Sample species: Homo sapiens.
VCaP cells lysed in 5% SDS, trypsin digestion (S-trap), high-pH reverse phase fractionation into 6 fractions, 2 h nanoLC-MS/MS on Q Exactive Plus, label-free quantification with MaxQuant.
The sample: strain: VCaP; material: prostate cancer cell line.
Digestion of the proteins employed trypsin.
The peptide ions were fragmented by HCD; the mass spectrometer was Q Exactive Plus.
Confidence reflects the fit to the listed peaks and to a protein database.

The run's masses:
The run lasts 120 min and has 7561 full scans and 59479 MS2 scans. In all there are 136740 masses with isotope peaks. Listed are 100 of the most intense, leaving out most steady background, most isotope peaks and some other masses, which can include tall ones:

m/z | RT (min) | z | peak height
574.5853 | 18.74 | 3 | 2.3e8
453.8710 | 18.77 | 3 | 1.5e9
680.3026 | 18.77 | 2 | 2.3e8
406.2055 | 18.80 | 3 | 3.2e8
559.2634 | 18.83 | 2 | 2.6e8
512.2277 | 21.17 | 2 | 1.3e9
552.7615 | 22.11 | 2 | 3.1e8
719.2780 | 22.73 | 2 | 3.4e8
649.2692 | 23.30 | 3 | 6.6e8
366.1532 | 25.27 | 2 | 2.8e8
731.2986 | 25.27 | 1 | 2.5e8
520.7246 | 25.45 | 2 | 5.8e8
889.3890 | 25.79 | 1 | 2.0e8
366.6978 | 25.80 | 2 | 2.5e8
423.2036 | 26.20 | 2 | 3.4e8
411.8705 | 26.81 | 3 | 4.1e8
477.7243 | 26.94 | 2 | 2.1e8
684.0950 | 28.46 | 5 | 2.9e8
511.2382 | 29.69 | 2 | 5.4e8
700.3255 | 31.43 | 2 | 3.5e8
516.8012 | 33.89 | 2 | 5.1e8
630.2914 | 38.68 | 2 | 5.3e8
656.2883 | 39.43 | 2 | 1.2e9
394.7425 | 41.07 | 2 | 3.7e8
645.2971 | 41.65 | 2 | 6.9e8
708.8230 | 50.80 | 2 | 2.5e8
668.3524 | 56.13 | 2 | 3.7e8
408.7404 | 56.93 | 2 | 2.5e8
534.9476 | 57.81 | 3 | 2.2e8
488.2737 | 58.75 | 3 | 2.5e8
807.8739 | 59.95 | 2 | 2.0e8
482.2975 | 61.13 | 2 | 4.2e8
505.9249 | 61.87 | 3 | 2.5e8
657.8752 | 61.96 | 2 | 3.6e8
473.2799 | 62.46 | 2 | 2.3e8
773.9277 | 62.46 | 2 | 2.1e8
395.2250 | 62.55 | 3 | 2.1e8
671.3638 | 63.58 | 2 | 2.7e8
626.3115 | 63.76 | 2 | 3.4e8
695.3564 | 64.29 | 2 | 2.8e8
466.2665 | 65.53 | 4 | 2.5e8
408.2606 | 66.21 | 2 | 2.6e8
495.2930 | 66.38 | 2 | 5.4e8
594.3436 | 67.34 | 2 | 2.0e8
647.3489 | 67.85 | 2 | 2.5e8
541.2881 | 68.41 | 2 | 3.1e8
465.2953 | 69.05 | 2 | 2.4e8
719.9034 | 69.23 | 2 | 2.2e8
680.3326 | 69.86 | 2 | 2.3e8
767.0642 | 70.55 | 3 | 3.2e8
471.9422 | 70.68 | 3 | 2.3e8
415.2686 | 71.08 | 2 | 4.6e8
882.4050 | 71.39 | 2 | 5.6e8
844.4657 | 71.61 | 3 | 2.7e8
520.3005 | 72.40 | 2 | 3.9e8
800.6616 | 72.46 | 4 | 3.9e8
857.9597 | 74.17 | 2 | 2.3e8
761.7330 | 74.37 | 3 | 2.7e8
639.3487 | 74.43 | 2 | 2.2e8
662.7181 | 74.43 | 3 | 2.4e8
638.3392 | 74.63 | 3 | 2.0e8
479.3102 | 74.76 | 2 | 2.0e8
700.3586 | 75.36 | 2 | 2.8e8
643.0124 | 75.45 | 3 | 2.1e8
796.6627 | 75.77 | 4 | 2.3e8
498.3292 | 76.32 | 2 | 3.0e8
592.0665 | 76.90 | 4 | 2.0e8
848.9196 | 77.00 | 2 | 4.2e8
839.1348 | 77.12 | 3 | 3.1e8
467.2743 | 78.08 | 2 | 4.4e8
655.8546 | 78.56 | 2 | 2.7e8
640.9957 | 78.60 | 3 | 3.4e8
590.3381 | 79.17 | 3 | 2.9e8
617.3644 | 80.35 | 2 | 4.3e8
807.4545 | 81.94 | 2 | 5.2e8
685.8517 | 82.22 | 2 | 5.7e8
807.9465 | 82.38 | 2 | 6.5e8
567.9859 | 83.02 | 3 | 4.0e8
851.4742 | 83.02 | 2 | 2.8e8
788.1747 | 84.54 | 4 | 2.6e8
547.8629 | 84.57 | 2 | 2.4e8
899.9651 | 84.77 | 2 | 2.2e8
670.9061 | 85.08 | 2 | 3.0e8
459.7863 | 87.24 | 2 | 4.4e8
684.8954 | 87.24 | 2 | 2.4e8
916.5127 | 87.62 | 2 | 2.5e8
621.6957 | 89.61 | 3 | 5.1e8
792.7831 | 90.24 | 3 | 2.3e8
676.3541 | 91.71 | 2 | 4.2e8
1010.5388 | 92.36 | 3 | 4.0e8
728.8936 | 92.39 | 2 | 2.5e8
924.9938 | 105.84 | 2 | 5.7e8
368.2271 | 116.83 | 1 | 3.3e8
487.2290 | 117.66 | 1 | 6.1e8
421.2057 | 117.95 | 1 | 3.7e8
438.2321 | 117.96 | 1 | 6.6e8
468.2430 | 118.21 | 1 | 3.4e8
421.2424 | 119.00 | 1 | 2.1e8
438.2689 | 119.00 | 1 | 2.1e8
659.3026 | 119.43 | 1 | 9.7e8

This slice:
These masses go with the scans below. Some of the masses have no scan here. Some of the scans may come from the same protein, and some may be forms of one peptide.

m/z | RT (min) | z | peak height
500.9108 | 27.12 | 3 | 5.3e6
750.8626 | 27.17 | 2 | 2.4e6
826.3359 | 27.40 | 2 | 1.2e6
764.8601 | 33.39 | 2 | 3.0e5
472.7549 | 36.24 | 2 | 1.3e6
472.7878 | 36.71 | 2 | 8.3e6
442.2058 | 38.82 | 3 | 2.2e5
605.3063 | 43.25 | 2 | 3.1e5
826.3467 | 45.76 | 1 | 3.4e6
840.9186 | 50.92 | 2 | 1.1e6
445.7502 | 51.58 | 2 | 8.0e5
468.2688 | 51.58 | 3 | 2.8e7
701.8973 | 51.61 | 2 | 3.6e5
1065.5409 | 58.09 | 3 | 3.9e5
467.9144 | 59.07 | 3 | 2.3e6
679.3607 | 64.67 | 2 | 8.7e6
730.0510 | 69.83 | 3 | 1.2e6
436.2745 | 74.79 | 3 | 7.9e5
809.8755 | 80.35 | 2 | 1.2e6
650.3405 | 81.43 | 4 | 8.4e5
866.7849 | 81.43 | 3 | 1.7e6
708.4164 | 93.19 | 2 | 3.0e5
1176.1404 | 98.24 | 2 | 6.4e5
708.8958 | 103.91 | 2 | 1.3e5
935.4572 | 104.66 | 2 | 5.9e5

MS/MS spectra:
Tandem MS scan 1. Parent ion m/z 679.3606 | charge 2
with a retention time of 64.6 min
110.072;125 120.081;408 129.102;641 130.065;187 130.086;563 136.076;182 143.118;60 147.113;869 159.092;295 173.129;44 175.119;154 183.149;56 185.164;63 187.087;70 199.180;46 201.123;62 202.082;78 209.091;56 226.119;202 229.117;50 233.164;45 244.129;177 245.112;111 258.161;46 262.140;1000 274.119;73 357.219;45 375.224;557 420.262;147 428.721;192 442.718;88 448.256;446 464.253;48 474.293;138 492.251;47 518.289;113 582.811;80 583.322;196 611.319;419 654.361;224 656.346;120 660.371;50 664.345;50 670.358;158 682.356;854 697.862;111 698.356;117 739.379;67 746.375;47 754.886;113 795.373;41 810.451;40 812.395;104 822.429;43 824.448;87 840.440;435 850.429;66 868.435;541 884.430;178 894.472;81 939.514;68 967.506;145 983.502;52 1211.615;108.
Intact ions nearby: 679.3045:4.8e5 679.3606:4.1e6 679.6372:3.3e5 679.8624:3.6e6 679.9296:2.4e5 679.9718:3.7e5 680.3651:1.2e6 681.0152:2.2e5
Top hit: KVM(diox)HLQDVEVK - 40%
Ion assignments:
y(1): 147.113
y(1)-H2O: 129.102
y(1)-NH3: 130.086
y(3): 375.224
b(7): 884.430
precursor-H2O²⁺: 670.358
y(4): 474.293
immonium H: 110.072
b(10): 1211.615
b(7)²⁺: 442.718
b(8): 983.502
b(8)²⁺: 492.251

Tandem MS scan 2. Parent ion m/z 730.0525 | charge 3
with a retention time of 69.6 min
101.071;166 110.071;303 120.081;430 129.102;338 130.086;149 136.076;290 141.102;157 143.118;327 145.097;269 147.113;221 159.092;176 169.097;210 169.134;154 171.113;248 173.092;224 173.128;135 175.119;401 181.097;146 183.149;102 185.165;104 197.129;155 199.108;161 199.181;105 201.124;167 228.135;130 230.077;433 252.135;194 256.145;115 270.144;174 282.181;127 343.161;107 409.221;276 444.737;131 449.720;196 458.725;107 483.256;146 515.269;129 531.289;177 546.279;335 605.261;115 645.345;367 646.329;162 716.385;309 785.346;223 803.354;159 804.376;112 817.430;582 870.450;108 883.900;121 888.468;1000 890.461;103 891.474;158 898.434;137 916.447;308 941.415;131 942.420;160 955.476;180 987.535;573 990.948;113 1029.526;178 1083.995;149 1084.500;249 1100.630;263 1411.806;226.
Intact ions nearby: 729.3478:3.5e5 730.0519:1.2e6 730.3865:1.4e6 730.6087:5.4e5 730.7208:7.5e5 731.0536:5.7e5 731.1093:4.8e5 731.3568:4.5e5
Top hit: TAPATM(ox)STPTILVATAVHAYR - 99%
Ion assignments:
y(8): 888.468
y(7): 817.430
y(9): 987.535
y(1): 175.119
y(5): 645.345
y(4): 546.279
int. VA-CO: 143.118
y(6): 716.385
immonium H: 110.071
immonium Y: 136.076
y(3): 409.221
a(2): 145.097
y(10): 1100.630
int. VA: 171.113
y(13): 1411.806
b(2): 173.092
int. AP: 169.097
b(3)-H2O: 252.135
b(3): 270.144
int. TP: 199.108
int. AP-CO: 141.102
int. TP-H2O: 181.097
y(8)²⁺: 444.737
int. PATM(ox)ST: 605.261
y(8)-H2O: 870.450
b(18)²⁺: 890.461

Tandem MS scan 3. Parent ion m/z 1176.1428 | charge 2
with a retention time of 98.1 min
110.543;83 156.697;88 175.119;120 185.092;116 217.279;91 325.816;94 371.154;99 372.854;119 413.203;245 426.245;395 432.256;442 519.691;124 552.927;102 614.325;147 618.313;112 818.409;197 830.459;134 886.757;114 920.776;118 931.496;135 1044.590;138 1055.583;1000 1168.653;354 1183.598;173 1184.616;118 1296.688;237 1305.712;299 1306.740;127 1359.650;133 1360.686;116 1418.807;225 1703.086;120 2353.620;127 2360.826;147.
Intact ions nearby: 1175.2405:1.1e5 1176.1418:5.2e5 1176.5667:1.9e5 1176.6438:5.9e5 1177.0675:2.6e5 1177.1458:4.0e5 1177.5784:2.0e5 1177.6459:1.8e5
Top hit: (pyro)-QPIPSEGLQLHLPQVLADAVSR - 90%
Ion assignments:
y(10): 1055.583
y(4): 432.256
y(11): 1168.653
y(12): 1305.712
b(12): 1296.688
y(13): 1418.807
b(11): 1183.598
y(8): 830.459
y(1): 175.119
int. PS: 185.092
y(6): 618.313
int. PSEG: 371.154

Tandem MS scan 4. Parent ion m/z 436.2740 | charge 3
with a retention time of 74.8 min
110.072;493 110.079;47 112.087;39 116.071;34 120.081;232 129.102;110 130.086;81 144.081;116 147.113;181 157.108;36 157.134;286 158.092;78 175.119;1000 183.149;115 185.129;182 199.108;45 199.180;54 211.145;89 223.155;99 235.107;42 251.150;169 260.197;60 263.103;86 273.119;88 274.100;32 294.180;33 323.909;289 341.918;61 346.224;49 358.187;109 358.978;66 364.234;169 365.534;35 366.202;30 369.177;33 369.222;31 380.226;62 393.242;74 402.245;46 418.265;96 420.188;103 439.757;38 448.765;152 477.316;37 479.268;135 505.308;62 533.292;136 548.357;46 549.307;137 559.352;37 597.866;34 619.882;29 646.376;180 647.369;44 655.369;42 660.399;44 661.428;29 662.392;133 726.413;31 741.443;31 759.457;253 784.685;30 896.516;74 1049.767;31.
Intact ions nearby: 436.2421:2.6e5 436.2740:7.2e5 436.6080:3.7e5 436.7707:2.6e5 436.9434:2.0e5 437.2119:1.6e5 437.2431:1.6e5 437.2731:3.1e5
Top hit: LAILHLIN(deam)GTIK - 99%
Ion assignments:
immonium H: 110.072
a(2): 157.134
y(7): 759.457
b(2): 185.129
y(1): 147.113
y(6): 646.376
int. ILH: 364.234
y(8)²⁺: 448.765
y(5): 533.292
y(1)-H2O: 129.102
y(4): 418.265
y(1)-NH3: 130.086
y(8): 896.516
y(9)²⁺: 505.308
y(2): 260.197
b(5): 548.357
y(8)-H2O²⁺: 439.757
int. ILHL: 477.316
y(7)-H2O: 741.443
b(6): 661.428

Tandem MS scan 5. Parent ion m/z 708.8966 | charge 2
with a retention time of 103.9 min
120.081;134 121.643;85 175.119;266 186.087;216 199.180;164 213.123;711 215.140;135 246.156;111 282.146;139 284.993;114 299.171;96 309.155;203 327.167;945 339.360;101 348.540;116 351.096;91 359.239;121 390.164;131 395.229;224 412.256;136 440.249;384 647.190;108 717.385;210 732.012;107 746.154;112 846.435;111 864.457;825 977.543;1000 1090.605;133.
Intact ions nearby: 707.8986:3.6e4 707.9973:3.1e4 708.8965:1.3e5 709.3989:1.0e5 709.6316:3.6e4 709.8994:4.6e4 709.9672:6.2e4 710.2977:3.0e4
Top hit: (fo)-LANILFTQELAR - 85%
Ion assignments:
y(8): 977.543
b(3): 327.167
y(7): 864.457
b(2): 213.123
b(4): 440.249
y(1): 175.119
int. AN: 186.087
y(6): 717.385
b(3)-H2O: 309.155
a(4): 412.256
immonium F: 120.081
y(3): 359.239
y(2): 246.156
a(3): 299.171

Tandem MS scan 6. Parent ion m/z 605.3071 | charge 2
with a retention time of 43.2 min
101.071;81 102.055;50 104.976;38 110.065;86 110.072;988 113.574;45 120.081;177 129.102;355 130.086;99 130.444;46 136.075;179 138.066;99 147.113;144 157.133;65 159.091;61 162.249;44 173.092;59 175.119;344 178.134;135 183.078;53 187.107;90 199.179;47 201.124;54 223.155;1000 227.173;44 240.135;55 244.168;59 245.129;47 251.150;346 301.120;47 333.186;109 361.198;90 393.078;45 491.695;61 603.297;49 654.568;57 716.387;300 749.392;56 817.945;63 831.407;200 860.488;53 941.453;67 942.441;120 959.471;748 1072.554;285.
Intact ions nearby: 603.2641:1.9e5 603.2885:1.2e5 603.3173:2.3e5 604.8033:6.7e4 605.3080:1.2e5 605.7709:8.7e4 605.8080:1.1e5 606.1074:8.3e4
Top hit: HIQDLNWQR - 99%
Ion assignments:
a(2): 223.155
immonium H: 110.072
y(7): 959.471
b(2): 251.150
y(1): 175.119
y(5): 716.387
y(8): 1072.554
y(6): 831.407
y(7)-NH3: 942.441
b(3)-H2O: 361.198
immonium Q: 101.071
y(7)-H2O: 941.453
immonium W: 159.091
y(4): 603.297

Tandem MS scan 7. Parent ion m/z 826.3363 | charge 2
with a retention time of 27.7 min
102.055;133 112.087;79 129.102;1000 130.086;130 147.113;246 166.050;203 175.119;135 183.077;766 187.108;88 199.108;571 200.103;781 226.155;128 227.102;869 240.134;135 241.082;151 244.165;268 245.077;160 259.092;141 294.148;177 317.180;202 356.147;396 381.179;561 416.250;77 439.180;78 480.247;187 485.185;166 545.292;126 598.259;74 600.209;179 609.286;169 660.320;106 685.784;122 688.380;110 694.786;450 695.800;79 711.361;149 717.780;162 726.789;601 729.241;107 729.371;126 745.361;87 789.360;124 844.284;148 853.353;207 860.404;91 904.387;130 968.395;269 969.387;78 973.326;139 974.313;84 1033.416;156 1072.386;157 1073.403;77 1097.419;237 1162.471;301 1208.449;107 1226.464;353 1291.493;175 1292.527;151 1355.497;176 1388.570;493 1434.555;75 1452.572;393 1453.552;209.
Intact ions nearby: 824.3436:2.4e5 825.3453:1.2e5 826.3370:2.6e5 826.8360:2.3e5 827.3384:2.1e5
Top hit: AQPEEEDEDEVSM(ox)K - 99%
Ion assignments:
y(1)-H2O: 129.102
b(2): 200.103
b(2)-NH3: 183.077
y(12)²⁺: 726.789
y(3): 381.179
y(12)-CH4SO: 1388.570
y(12)-CH4SO²⁺: 694.786
int. PEE: 356.147
y(12): 1452.572
y(10): 1226.464
y(10)-CH4SO: 1162.471
y(8): 968.395
y(1): 147.113
y(9): 1097.419
y(7): 853.353
y(3)-CH4SO: 317.180
y(4): 480.247
int. PEEED: 600.209
y(2): 294.148
y(11): 1355.497
y(5): 609.286
int. PEEE: 485.185
y(12)-H2O²⁺: 717.780
immonium E: 102.055
y(8)-CH4SO: 904.387
y(1)-NH3: 130.086
y(5)-CH4SO: 545.292
y(7)-CH4SO: 789.360
y(10)-H2O: 1208.449
y(6)-CH4SO: 660.320
y(4)-CH4SO: 416.250
y(12)-H2O: 1434.555

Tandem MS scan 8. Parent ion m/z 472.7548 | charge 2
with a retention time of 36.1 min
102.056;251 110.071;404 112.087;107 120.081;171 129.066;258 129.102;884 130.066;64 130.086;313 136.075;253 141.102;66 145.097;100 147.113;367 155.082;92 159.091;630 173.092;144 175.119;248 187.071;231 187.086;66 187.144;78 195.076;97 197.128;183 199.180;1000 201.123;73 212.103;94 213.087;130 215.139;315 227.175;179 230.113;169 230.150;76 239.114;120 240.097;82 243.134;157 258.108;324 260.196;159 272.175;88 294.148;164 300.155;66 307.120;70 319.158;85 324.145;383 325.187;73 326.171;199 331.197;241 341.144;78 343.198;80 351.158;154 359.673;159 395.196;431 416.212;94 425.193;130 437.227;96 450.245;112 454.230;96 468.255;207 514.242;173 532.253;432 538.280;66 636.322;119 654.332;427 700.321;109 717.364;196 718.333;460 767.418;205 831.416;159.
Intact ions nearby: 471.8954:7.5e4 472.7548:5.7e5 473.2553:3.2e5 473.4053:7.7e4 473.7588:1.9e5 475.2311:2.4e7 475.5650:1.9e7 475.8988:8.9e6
Top hit: ILWHTM(ox)K - 99%
Ion assignments:
a(2): 199.180
y(1)-H2O: 129.102
immonium W: 159.091
y(5): 718.333
y(4): 532.253
y(3): 395.196
y(5)-CH4SO: 654.332
immonium H: 110.071
y(1): 147.113
y(1)-NH3: 130.086
y(3)-CH4SO: 331.197
y(4)-CH4SO: 468.255
y(6)-CH4SO: 767.418
b(2): 227.175
y(4)-H2O: 514.242
y(2): 294.148
y(6): 831.416
y(5)²⁺: 359.673
y(5)-NH3²⁺: 351.158
int. WHT: 425.193
y(5)-H2O: 700.321
int. LWH: 437.227
y(6)²⁺: 416.212
y(2)-CH4SO: 230.150
int. LWHT: 538.280

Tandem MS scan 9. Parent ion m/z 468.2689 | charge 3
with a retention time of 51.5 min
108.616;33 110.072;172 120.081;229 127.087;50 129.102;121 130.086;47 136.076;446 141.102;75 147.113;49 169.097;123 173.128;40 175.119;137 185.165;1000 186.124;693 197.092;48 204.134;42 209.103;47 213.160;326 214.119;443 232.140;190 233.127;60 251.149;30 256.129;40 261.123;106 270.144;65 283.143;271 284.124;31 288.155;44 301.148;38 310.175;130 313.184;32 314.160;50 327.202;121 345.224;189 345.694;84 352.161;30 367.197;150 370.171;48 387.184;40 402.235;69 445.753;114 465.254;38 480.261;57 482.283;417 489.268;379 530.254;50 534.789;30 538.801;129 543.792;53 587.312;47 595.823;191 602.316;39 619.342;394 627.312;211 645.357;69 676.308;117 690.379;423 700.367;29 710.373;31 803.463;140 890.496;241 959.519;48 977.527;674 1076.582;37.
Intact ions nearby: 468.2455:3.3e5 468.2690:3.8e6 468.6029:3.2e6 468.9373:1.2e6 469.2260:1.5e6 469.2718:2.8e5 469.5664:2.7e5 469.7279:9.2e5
Top hit: IVNVSSLAHHLGR - 99%
Ion assignments:
a(2): 185.165
int. VN-CO: 186.124
y(9): 977.527
int. VN: 214.119
y(6): 690.379
y(4): 482.283
y(5): 619.342
y(9)²⁺: 489.268
b(2): 213.160
y(8): 890.496
y(11)²⁺: 595.823
y(2): 232.140
y(3): 345.224
immonium H: 110.072
y(7): 803.463
y(1): 175.119
y(5)²⁺: 310.175
y(10)²⁺: 538.801
b(3): 327.202
y(8)²⁺: 445.753
y(6)²⁺: 345.694
y(7)²⁺: 402.235
y(12)²⁺: 645.357
int. SSL-H2O: 270.144
y(9)-H2O²⁺: 480.261
y(9)-H2O: 959.519
int. AH: 209.103
y(11)-NH3²⁺: 587.312
int. SSL: 288.155
y(5)-NH3: 602.316
int. NVS: 301.148
y(4)-NH3: 465.254
int. HL: 251.149

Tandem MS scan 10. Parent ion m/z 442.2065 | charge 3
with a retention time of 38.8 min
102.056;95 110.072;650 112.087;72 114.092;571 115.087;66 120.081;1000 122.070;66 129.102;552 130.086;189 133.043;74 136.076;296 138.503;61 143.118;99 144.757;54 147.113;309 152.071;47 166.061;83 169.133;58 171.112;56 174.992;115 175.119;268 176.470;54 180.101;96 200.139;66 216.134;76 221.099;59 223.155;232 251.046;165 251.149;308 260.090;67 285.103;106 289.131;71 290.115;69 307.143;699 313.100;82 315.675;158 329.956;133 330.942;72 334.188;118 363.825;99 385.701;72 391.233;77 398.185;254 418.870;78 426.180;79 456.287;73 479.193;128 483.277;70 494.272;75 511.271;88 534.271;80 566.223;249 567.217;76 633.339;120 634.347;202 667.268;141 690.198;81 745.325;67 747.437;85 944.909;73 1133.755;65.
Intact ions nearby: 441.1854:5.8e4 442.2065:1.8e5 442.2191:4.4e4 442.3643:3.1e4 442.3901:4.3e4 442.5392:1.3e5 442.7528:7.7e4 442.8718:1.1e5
Top hit: LM(ox)HLFTSGDC(cam)K - 99%
Ion assignments:
immonium F: 120.081
y(2): 307.143
immonium H: 110.072
y(1)-H2O: 129.102
y(1): 147.113
b(3): 398.185
y(5): 566.223
y(1)-NH3: 130.086
y(6): 667.268
y(4): 479.193
b(3)-CH4SO: 334.188
b(4): 511.271
immonium C(cam): 133.043
y(2)-H2O: 289.131
a(4): 483.277
y(2)-NH3: 290.115

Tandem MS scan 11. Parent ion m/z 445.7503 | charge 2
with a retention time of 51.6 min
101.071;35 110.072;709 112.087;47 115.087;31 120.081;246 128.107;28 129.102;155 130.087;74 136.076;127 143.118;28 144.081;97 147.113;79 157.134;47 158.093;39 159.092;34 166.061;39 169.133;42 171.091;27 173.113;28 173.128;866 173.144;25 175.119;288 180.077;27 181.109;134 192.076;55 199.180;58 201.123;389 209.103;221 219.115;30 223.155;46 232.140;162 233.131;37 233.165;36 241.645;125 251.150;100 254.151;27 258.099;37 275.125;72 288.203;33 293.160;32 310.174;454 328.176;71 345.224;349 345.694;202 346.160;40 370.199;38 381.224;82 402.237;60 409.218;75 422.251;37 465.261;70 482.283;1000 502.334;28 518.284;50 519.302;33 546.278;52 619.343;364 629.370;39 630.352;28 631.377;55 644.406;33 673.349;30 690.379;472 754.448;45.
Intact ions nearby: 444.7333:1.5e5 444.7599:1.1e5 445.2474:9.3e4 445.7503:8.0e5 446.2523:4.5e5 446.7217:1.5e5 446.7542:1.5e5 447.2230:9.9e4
Relative to scan 9, the neutral mass is about 512.30 Da lighter. The two peak together, so the shorter may have broken off the longer in the ion source. Recurring here: that scan's y(2), y(3), y(4), y(5), y(5)²⁺, y(6), y(6)²⁺ and y(7)²⁺.
Top hit: SLAHHLGR - 99%
Ion assignments:
y(4): 482.283
a(2): 173.128
immonium H: 110.072
y(6): 690.379
y(5)²⁺: 310.174
b(2): 201.123
y(5): 619.343
y(3): 345.224
y(1): 175.119
int. AH: 209.103
y(6)²⁺: 345.694
y(2): 232.140
int. AH-CO: 181.109
y(4)²⁺: 241.645
int. HL: 251.150
a(4): 381.224
b(4): 409.218
int. HH: 275.125
y(4)-NH3: 465.261
y(7)²⁺: 402.237
b(5): 546.278
a(5): 518.284
immonium R-NH3: 112.087
int. HL-CO: 223.155
int. AHH: 346.160
y(1)-NH3: 158.093
y(4)-NH3²⁺: 233.131
y(6)-NH3: 673.349
b(3)-H2O: 254.151

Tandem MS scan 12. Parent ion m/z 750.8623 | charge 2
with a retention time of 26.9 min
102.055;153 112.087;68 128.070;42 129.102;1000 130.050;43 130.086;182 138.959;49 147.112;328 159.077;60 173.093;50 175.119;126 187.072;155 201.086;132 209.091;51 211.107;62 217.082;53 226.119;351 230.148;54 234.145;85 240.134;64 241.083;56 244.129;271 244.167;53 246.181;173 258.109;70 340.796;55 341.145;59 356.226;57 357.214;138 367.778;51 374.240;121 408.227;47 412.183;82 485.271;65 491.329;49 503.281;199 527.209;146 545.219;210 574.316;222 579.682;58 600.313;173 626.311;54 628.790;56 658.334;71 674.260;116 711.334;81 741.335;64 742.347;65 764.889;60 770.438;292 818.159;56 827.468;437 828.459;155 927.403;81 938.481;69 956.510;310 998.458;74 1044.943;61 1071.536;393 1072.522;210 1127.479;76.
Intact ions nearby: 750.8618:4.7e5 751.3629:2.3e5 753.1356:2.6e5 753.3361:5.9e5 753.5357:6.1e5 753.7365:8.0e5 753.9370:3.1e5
Top hit: GEDKDEGPVAEQVK - 99%
Ion assignments:
y(1)-H2O: 129.102
y(8): 827.468
y(10): 1071.536
y(1): 147.112
y(9): 956.510
y(7): 770.438
int. DK: 244.129
y(5): 574.316
b(5): 545.219
y(4): 503.281
y(1)-NH3: 130.086
y(2): 246.181
y(11)²⁺: 600.313
b(2): 187.072
immonium E: 102.055
b(5)-H2O: 527.209
y(3)-NH3: 357.214
int. AE: 201.086
y(3): 374.240
b(6): 674.260
b(4)-H2O: 412.183
b(9): 927.403
b(11): 1127.479
b(10): 998.458
int. EQ: 258.109
y(9)-H2O: 938.481
y(4)-H2O: 485.271
precursor-NH3²⁺: 742.347
a(2): 159.077
y(3)-H2O: 356.226
int. AE-CO: 173.093

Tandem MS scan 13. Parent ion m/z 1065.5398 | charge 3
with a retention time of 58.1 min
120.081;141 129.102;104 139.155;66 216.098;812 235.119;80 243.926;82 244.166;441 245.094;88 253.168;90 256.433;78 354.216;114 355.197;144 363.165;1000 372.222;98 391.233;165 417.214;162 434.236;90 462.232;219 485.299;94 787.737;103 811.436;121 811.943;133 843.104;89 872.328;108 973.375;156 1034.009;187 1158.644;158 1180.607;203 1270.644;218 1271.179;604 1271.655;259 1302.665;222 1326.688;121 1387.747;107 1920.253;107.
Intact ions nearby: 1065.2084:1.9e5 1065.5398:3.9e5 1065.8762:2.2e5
Top hit: TNFVQPM(ox)PGEGLRPSLPTQAHTTQPTPFK isolated at M+1 - 85%
Ion assignments:
b(3): 363.165
b(2): 216.098
y(24)²⁺: 1302.665
b(4): 462.232
y(22)²⁺: 1180.607
b(19)²⁺: 1034.009
y(3): 391.233
immonium F: 120.081
y(1)-H2O: 129.102
a(4): 434.236
int. PM(ox): 245.094

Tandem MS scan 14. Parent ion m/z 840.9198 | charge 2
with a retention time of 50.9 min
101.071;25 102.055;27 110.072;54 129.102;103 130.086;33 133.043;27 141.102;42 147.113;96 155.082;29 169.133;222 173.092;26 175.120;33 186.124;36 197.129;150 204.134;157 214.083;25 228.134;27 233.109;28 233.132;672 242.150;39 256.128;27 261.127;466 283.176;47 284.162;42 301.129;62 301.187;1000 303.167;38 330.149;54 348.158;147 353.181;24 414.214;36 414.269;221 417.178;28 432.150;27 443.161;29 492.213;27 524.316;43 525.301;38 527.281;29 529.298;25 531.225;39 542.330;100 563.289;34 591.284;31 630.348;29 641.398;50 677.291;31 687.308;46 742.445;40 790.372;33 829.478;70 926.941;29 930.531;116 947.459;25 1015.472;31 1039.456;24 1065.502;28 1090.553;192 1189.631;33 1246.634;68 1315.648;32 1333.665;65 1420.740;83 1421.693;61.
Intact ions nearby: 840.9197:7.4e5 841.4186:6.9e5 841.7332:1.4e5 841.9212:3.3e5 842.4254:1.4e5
Top hit: M(ox)LSSGVC(cam)TSTVQLPGK - 99%
Ion assignments:
y(3): 301.187
a(2): 233.132
b(2): 261.127
y(4): 414.269
y(10): 1090.553
y(2): 204.134
b(2)-CH4SO: 197.129
b(3): 348.158
y(9): 930.531
y(1)-H2O: 129.102
y(5): 542.330
y(1): 147.113
y(8): 829.478
y(12): 1246.634
y(13): 1333.665
b(3)-H2O: 330.149
y(6): 641.398
y(3)-H2O: 283.176
b(7)-CH4SO: 687.308
y(3)-NH3: 284.162
y(7): 742.445
int. QL: 242.150
y(5)-NH3: 525.301
y(2)-H2O: 186.124
a(6): 563.289
y(1)-NH3: 130.086
y(11): 1189.631
b(6): 591.284
b(6)-CH4SO: 527.281
int. PG: 155.082
b(4)-H2O: 417.178
int. VQ: 228.134
immonium C(cam): 133.043
b(5): 492.213
immonium Q: 101.071

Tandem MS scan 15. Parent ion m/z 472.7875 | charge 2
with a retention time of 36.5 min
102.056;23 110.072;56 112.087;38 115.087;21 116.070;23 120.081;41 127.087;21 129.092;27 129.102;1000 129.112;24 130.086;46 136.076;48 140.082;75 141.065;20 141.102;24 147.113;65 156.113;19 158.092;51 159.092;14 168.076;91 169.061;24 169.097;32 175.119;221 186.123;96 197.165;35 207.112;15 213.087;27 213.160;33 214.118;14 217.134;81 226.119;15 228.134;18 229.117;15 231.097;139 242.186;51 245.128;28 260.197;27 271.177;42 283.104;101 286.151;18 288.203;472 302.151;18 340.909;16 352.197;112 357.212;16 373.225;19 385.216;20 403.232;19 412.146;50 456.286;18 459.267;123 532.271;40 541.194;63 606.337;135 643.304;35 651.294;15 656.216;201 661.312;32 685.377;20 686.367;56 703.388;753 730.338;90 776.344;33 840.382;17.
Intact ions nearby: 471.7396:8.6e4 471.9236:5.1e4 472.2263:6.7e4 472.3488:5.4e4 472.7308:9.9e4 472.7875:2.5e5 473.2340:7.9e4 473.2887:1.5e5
Top hit: KLPFNGLR - 40% or LKPFGVQR - 20% or KLFPNGLR - 15%
Ion assignments for the leading candidate:
y(6): 703.388
y(2): 288.203
y(1): 175.119
y(5): 606.337
y(4): 459.267
y(6)²⁺: 352.197
int. PF-CO: 217.134
y(6)-NH3: 686.367
b(2): 242.186
y(1)-NH3: 158.092
y(2)-NH3: 271.177
immonium F: 120.081
immonium R-NH3: 112.087
int. PF: 245.128
immonium R: 129.112

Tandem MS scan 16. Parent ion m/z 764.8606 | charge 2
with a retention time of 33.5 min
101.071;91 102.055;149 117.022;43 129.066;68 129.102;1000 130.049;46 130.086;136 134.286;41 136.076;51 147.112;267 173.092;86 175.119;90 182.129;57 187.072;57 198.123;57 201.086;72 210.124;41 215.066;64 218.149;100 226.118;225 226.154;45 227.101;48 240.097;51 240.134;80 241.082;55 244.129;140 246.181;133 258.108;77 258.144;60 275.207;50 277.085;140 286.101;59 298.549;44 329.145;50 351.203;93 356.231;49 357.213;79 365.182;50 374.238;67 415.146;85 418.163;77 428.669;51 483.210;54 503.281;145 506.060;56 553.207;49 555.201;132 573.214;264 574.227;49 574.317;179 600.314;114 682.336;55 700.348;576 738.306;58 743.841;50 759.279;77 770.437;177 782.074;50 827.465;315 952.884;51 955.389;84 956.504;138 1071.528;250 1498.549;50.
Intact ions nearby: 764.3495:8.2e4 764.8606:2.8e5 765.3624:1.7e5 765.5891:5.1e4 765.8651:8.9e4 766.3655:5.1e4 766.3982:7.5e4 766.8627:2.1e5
Against scan 12, the neutral mass is about 28.00 Da heavier. Shared peaks include scan 12's y(3), y(4), y(5), y(7), y(8), y(9), y(10) and y(11)²⁺. Moved by the same mass: scan 12's b(2) to 215.066, b(5) to 573.214, b(9) to 955.389.
Top hit: (fo)-GEDKDEGPVAEQVK - 90%
Ion assignments:
y(1)-H2O: 129.102
y(8): 827.465
y(1): 147.112
b(5): 573.214
y(10): 1071.528
y(5): 574.317
y(7): 770.437
immonium E: 102.055
y(4): 503.281
y(9): 956.504
y(1)-NH3: 130.086
y(2): 246.181
b(5)-H2O: 555.201
y(11)²⁺: 600.314
immonium Q: 101.071
b(9): 955.389
y(3)-NH3: 357.213
b(7): 759.279
y(3): 374.238
b(2): 215.066
a(2): 187.072
b(8)²⁺: 428.669
int. AEQ: 329.145
y(3)-H2O: 356.231

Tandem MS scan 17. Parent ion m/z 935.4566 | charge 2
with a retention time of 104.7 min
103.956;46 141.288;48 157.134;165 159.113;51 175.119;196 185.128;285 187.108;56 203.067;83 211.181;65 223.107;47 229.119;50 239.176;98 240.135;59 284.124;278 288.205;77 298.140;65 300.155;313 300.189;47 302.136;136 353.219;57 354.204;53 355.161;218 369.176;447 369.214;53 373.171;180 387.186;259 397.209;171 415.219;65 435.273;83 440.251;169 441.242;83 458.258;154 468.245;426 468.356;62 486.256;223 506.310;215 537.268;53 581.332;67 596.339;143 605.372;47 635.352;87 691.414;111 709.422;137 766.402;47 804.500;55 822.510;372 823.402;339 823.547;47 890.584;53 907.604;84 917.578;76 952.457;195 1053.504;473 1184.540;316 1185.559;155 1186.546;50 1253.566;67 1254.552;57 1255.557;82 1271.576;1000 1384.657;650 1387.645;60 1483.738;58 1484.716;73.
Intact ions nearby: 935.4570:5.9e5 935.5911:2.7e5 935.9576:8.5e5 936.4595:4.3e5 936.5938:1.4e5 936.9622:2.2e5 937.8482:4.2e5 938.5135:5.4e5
Top hit: ALDSVISMTEGMEAFLR - 99%
Ion assignments:
y(11): 1271.576
y(12): 1384.657
y(9): 1053.504
b(4)-H2O: 369.176
b(5)-H2O: 468.245
y(10): 1184.540
b(3): 300.155
b(2): 185.128
int. DSV-H2O: 284.124
b(4): 387.186
b(5): 486.256
y(4): 506.310
y(1): 175.119
y(8): 952.457
a(2): 157.134
a(5): 458.258
int. DSV: 302.136
y(5): 635.352
int. DS: 203.067
y(3): 435.273
y(11)-NH3 isotope: 1255.557
y(2): 288.205
b(6)-H2O: 581.332
y(11)-H2O: 1253.566
int. LDSV: 415.219
y(13): 1483.738
y(11)-NH3: 1254.552
int. SV: 187.108
int. SV-CO: 159.113
int. LD: 229.119

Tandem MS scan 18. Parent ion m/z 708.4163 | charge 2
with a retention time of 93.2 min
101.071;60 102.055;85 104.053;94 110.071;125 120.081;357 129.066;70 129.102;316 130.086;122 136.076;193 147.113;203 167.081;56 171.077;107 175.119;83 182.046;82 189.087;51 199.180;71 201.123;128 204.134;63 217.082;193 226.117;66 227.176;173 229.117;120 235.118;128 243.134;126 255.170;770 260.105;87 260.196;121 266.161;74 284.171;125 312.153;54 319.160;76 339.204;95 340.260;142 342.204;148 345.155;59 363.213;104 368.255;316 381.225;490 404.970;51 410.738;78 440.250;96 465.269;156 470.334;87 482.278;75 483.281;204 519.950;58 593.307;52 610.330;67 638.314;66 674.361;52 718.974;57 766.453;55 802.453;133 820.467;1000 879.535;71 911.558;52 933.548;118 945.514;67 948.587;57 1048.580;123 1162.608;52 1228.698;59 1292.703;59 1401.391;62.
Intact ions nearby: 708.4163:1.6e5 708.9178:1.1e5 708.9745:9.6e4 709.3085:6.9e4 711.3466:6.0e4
Top hit: (fo)-LLLDIPLQTPHK - 85%
Ion assignments:
y(7): 820.467
b(2): 255.170
y(3): 381.225
y(1)-H2O: 129.102
b(3): 368.255
b(4): 483.281
y(1): 147.113
a(2): 227.176
b(4)-H2O: 465.269
int. LLD: 342.204
a(3): 340.260
y(7)-H2O: 802.453
int. PH: 235.118
int. LD-CO: 201.123
immonium H: 110.071
y(2): 284.171
y(9): 1048.580
y(1)-NH3: 130.086
int. LD: 229.117
y(8): 933.548
y(3)-H2O: 363.213
int. PLQT: 440.250
int. PLQ: 339.204
y(7)²⁺: 410.738
y(2)-H2O: 266.161
y(5): 610.330
immonium Q: 101.071
y(5)-NH3: 593.307
int. PLQTPH: 674.361

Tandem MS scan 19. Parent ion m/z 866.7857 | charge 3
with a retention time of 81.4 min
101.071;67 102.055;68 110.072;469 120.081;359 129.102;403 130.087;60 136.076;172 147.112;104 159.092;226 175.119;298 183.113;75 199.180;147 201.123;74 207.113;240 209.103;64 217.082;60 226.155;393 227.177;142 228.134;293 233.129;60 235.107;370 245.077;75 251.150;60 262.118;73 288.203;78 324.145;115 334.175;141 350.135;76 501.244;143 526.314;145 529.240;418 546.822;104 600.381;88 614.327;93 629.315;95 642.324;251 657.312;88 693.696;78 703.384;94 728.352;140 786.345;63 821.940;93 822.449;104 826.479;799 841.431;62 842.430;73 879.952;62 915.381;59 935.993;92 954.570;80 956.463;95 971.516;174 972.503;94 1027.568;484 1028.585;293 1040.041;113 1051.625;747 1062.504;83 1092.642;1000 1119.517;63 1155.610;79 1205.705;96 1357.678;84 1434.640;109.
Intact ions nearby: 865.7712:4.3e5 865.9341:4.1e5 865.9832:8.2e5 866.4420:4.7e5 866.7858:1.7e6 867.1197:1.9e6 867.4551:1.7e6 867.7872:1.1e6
Top hit: SFVWHALDYADELPKPEQLAIR - 99%
Ion assignments:
y(7): 826.479
y(9): 1051.625
immonium H: 110.072
int. PK: 226.155
b(2): 235.107
immonium F: 120.081
y(1): 175.119
a(2): 207.113
immonium W: 159.092
y(17)²⁺: 971.516
immonium Y: 136.076
y(9)²⁺: 526.314
b(3): 334.175
b(6): 728.352
int. WH: 324.145
y(18)²⁺: 1040.041
b(12): 1434.640
a(5): 629.315
b(8): 956.463
y(14)²⁺: 821.940
y(16)²⁺: 935.993
y(5): 600.381
b(5): 657.312
y(8): 954.570
y(2): 288.203
int. DYA: 350.135
int. DE: 245.077
immonium E: 102.055
immonium Q: 101.071
int. HA: 209.103
b(9): 1119.517
b(7): 841.431
int. DE-CO: 217.082

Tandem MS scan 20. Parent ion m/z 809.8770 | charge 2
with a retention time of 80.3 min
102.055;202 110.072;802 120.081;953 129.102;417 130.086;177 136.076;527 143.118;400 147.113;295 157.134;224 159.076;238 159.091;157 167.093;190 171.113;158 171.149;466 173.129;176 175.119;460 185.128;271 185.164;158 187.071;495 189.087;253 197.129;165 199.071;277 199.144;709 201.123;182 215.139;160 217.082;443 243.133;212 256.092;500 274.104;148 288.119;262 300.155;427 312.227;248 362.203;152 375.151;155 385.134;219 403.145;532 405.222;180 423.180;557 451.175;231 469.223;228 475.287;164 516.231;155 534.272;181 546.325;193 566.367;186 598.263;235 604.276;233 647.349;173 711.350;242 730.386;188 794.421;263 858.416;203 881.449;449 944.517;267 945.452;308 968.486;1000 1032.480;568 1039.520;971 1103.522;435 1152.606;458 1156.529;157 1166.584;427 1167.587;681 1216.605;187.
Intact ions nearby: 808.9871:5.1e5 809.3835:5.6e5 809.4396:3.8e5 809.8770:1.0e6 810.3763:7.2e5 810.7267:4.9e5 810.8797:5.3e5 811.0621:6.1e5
Top hit: DTGELASSFLEFM(ox)R - 99%
Ion assignments:
y(8)-CH4SO: 968.486
y(9)-CH4SO: 1039.520
immonium F: 120.081
y(8): 1032.480
b(4): 403.145
b(3)-H2O: 256.092
y(1): 175.119
y(10)-CH4SO: 1152.606
y(7)-CH4SO: 881.449
b(2): 217.082
y(9): 1103.522
int. GEL: 300.155
y(7): 945.452
b(2)-H2O: 199.071
y(6)-CH4SO: 794.421
int. TGE: 288.119
a(2): 189.087
y(5): 711.350
y(4): 598.263
y(3): 469.223
b(4)-H2O: 385.134
y(6): 858.416
immonium E: 102.055
y(10): 1216.605
y(3)-CH4SO: 405.222
y(5)-CH4SO: 647.349
b(5): 516.231
a(4): 375.151
b(3): 274.104

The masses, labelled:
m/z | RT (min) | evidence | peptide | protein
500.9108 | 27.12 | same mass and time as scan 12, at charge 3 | GEDKDEGPVAEQVK | ATXN2L
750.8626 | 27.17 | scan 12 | GEDKDEGPVAEQVK | ATXN2L
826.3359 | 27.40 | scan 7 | AQPEEEDEDEVSM(ox)K | FKBP15
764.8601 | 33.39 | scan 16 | (fo)-GEDKDEGPVAEQVK | ATXN2L
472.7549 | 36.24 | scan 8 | ILWHTM(ox)K | RANBP2
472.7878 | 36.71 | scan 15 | KLPFNGLR (only a guess) | -
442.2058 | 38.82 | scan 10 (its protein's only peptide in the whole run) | LM(ox)HLFTSGDC(cam)K | GEMIN6 (rests on one peptide)
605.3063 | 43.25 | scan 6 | HIQDLNWQR | BCAS2
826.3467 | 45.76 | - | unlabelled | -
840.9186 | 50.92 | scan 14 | M(ox)LSSGVC(cam)TSTVQLPGK | RDH11
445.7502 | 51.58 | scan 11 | SLAHHLGR | RDH11
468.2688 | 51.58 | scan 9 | IVNVSSLAHHLGR | RDH11
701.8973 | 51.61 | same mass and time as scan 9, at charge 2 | IVNVSSLAHHLGR | RDH11
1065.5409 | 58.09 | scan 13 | TNFVQPM(ox)PGEGLRPSLPTQAHTTQPTPFK isolated at M+1 | RANBP2
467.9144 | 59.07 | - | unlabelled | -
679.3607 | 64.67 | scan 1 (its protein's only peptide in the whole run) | KVM(diox)HLQDVEVK (only a guess) | TRIM4, if the peptide is right (rests on one peptide)
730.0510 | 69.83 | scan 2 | TAPATM(ox)STPTILVATAVHAYR | FKBP15
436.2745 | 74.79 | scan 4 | LAILHLIN(deam)GTIK | VIRMA
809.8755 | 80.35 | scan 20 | DTGELASSFLEFM(ox)R | VIRMA
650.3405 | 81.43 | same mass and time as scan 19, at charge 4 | SFVWHALDYADELPKPEQLAIR | RANBP2
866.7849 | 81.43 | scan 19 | SFVWHALDYADELPKPEQLAIR | RANBP2
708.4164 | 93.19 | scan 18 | (fo)-LLLDIPLQTPHK | RANBP2 (or a close relative)
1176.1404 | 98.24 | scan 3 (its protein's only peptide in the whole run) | (pyro)-QPIPSEGLQLHLPQVLADAVSR | ADARB1 (rests on one peptide)
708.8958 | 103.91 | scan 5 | (fo)-LANILFTQELAR | RDH11
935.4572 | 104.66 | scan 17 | ALDSVISMTEGMEAFLR | VIRMA

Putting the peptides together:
- Scans 2 and 7: 2 peptides of FK506-binding protein 15 (FKBP15, Q5T1M5). These scans cover residues 64-84 and 1184-1197 of its 1219 residues.
- Scans 4, 17 and 20: 3 peptides of Protein virilizer homolog (VIRMA, Q69YN4). These scans cover residues 506-522, 1240-1251 and 1389-1402 of its 1812 residues.
- Scans 5, 9, 11 and 14: 4 peptides of Retinol dehydrogenase 11 (RDH11, Q8TC12). These scans cover residues 27-42, 172-184 and 207-218 of its 318 residues.
- Scans 8, 13, 18 and 19: 4 peptides of E3 SUMO-protein ligase RanBP2 (RANBP2, P49792). These scans cover residues 1004-1032, 1263-1284, 2145-2156 and 2960-2966 of its 3224 residues. 1 of the peptides could also come from a close relative.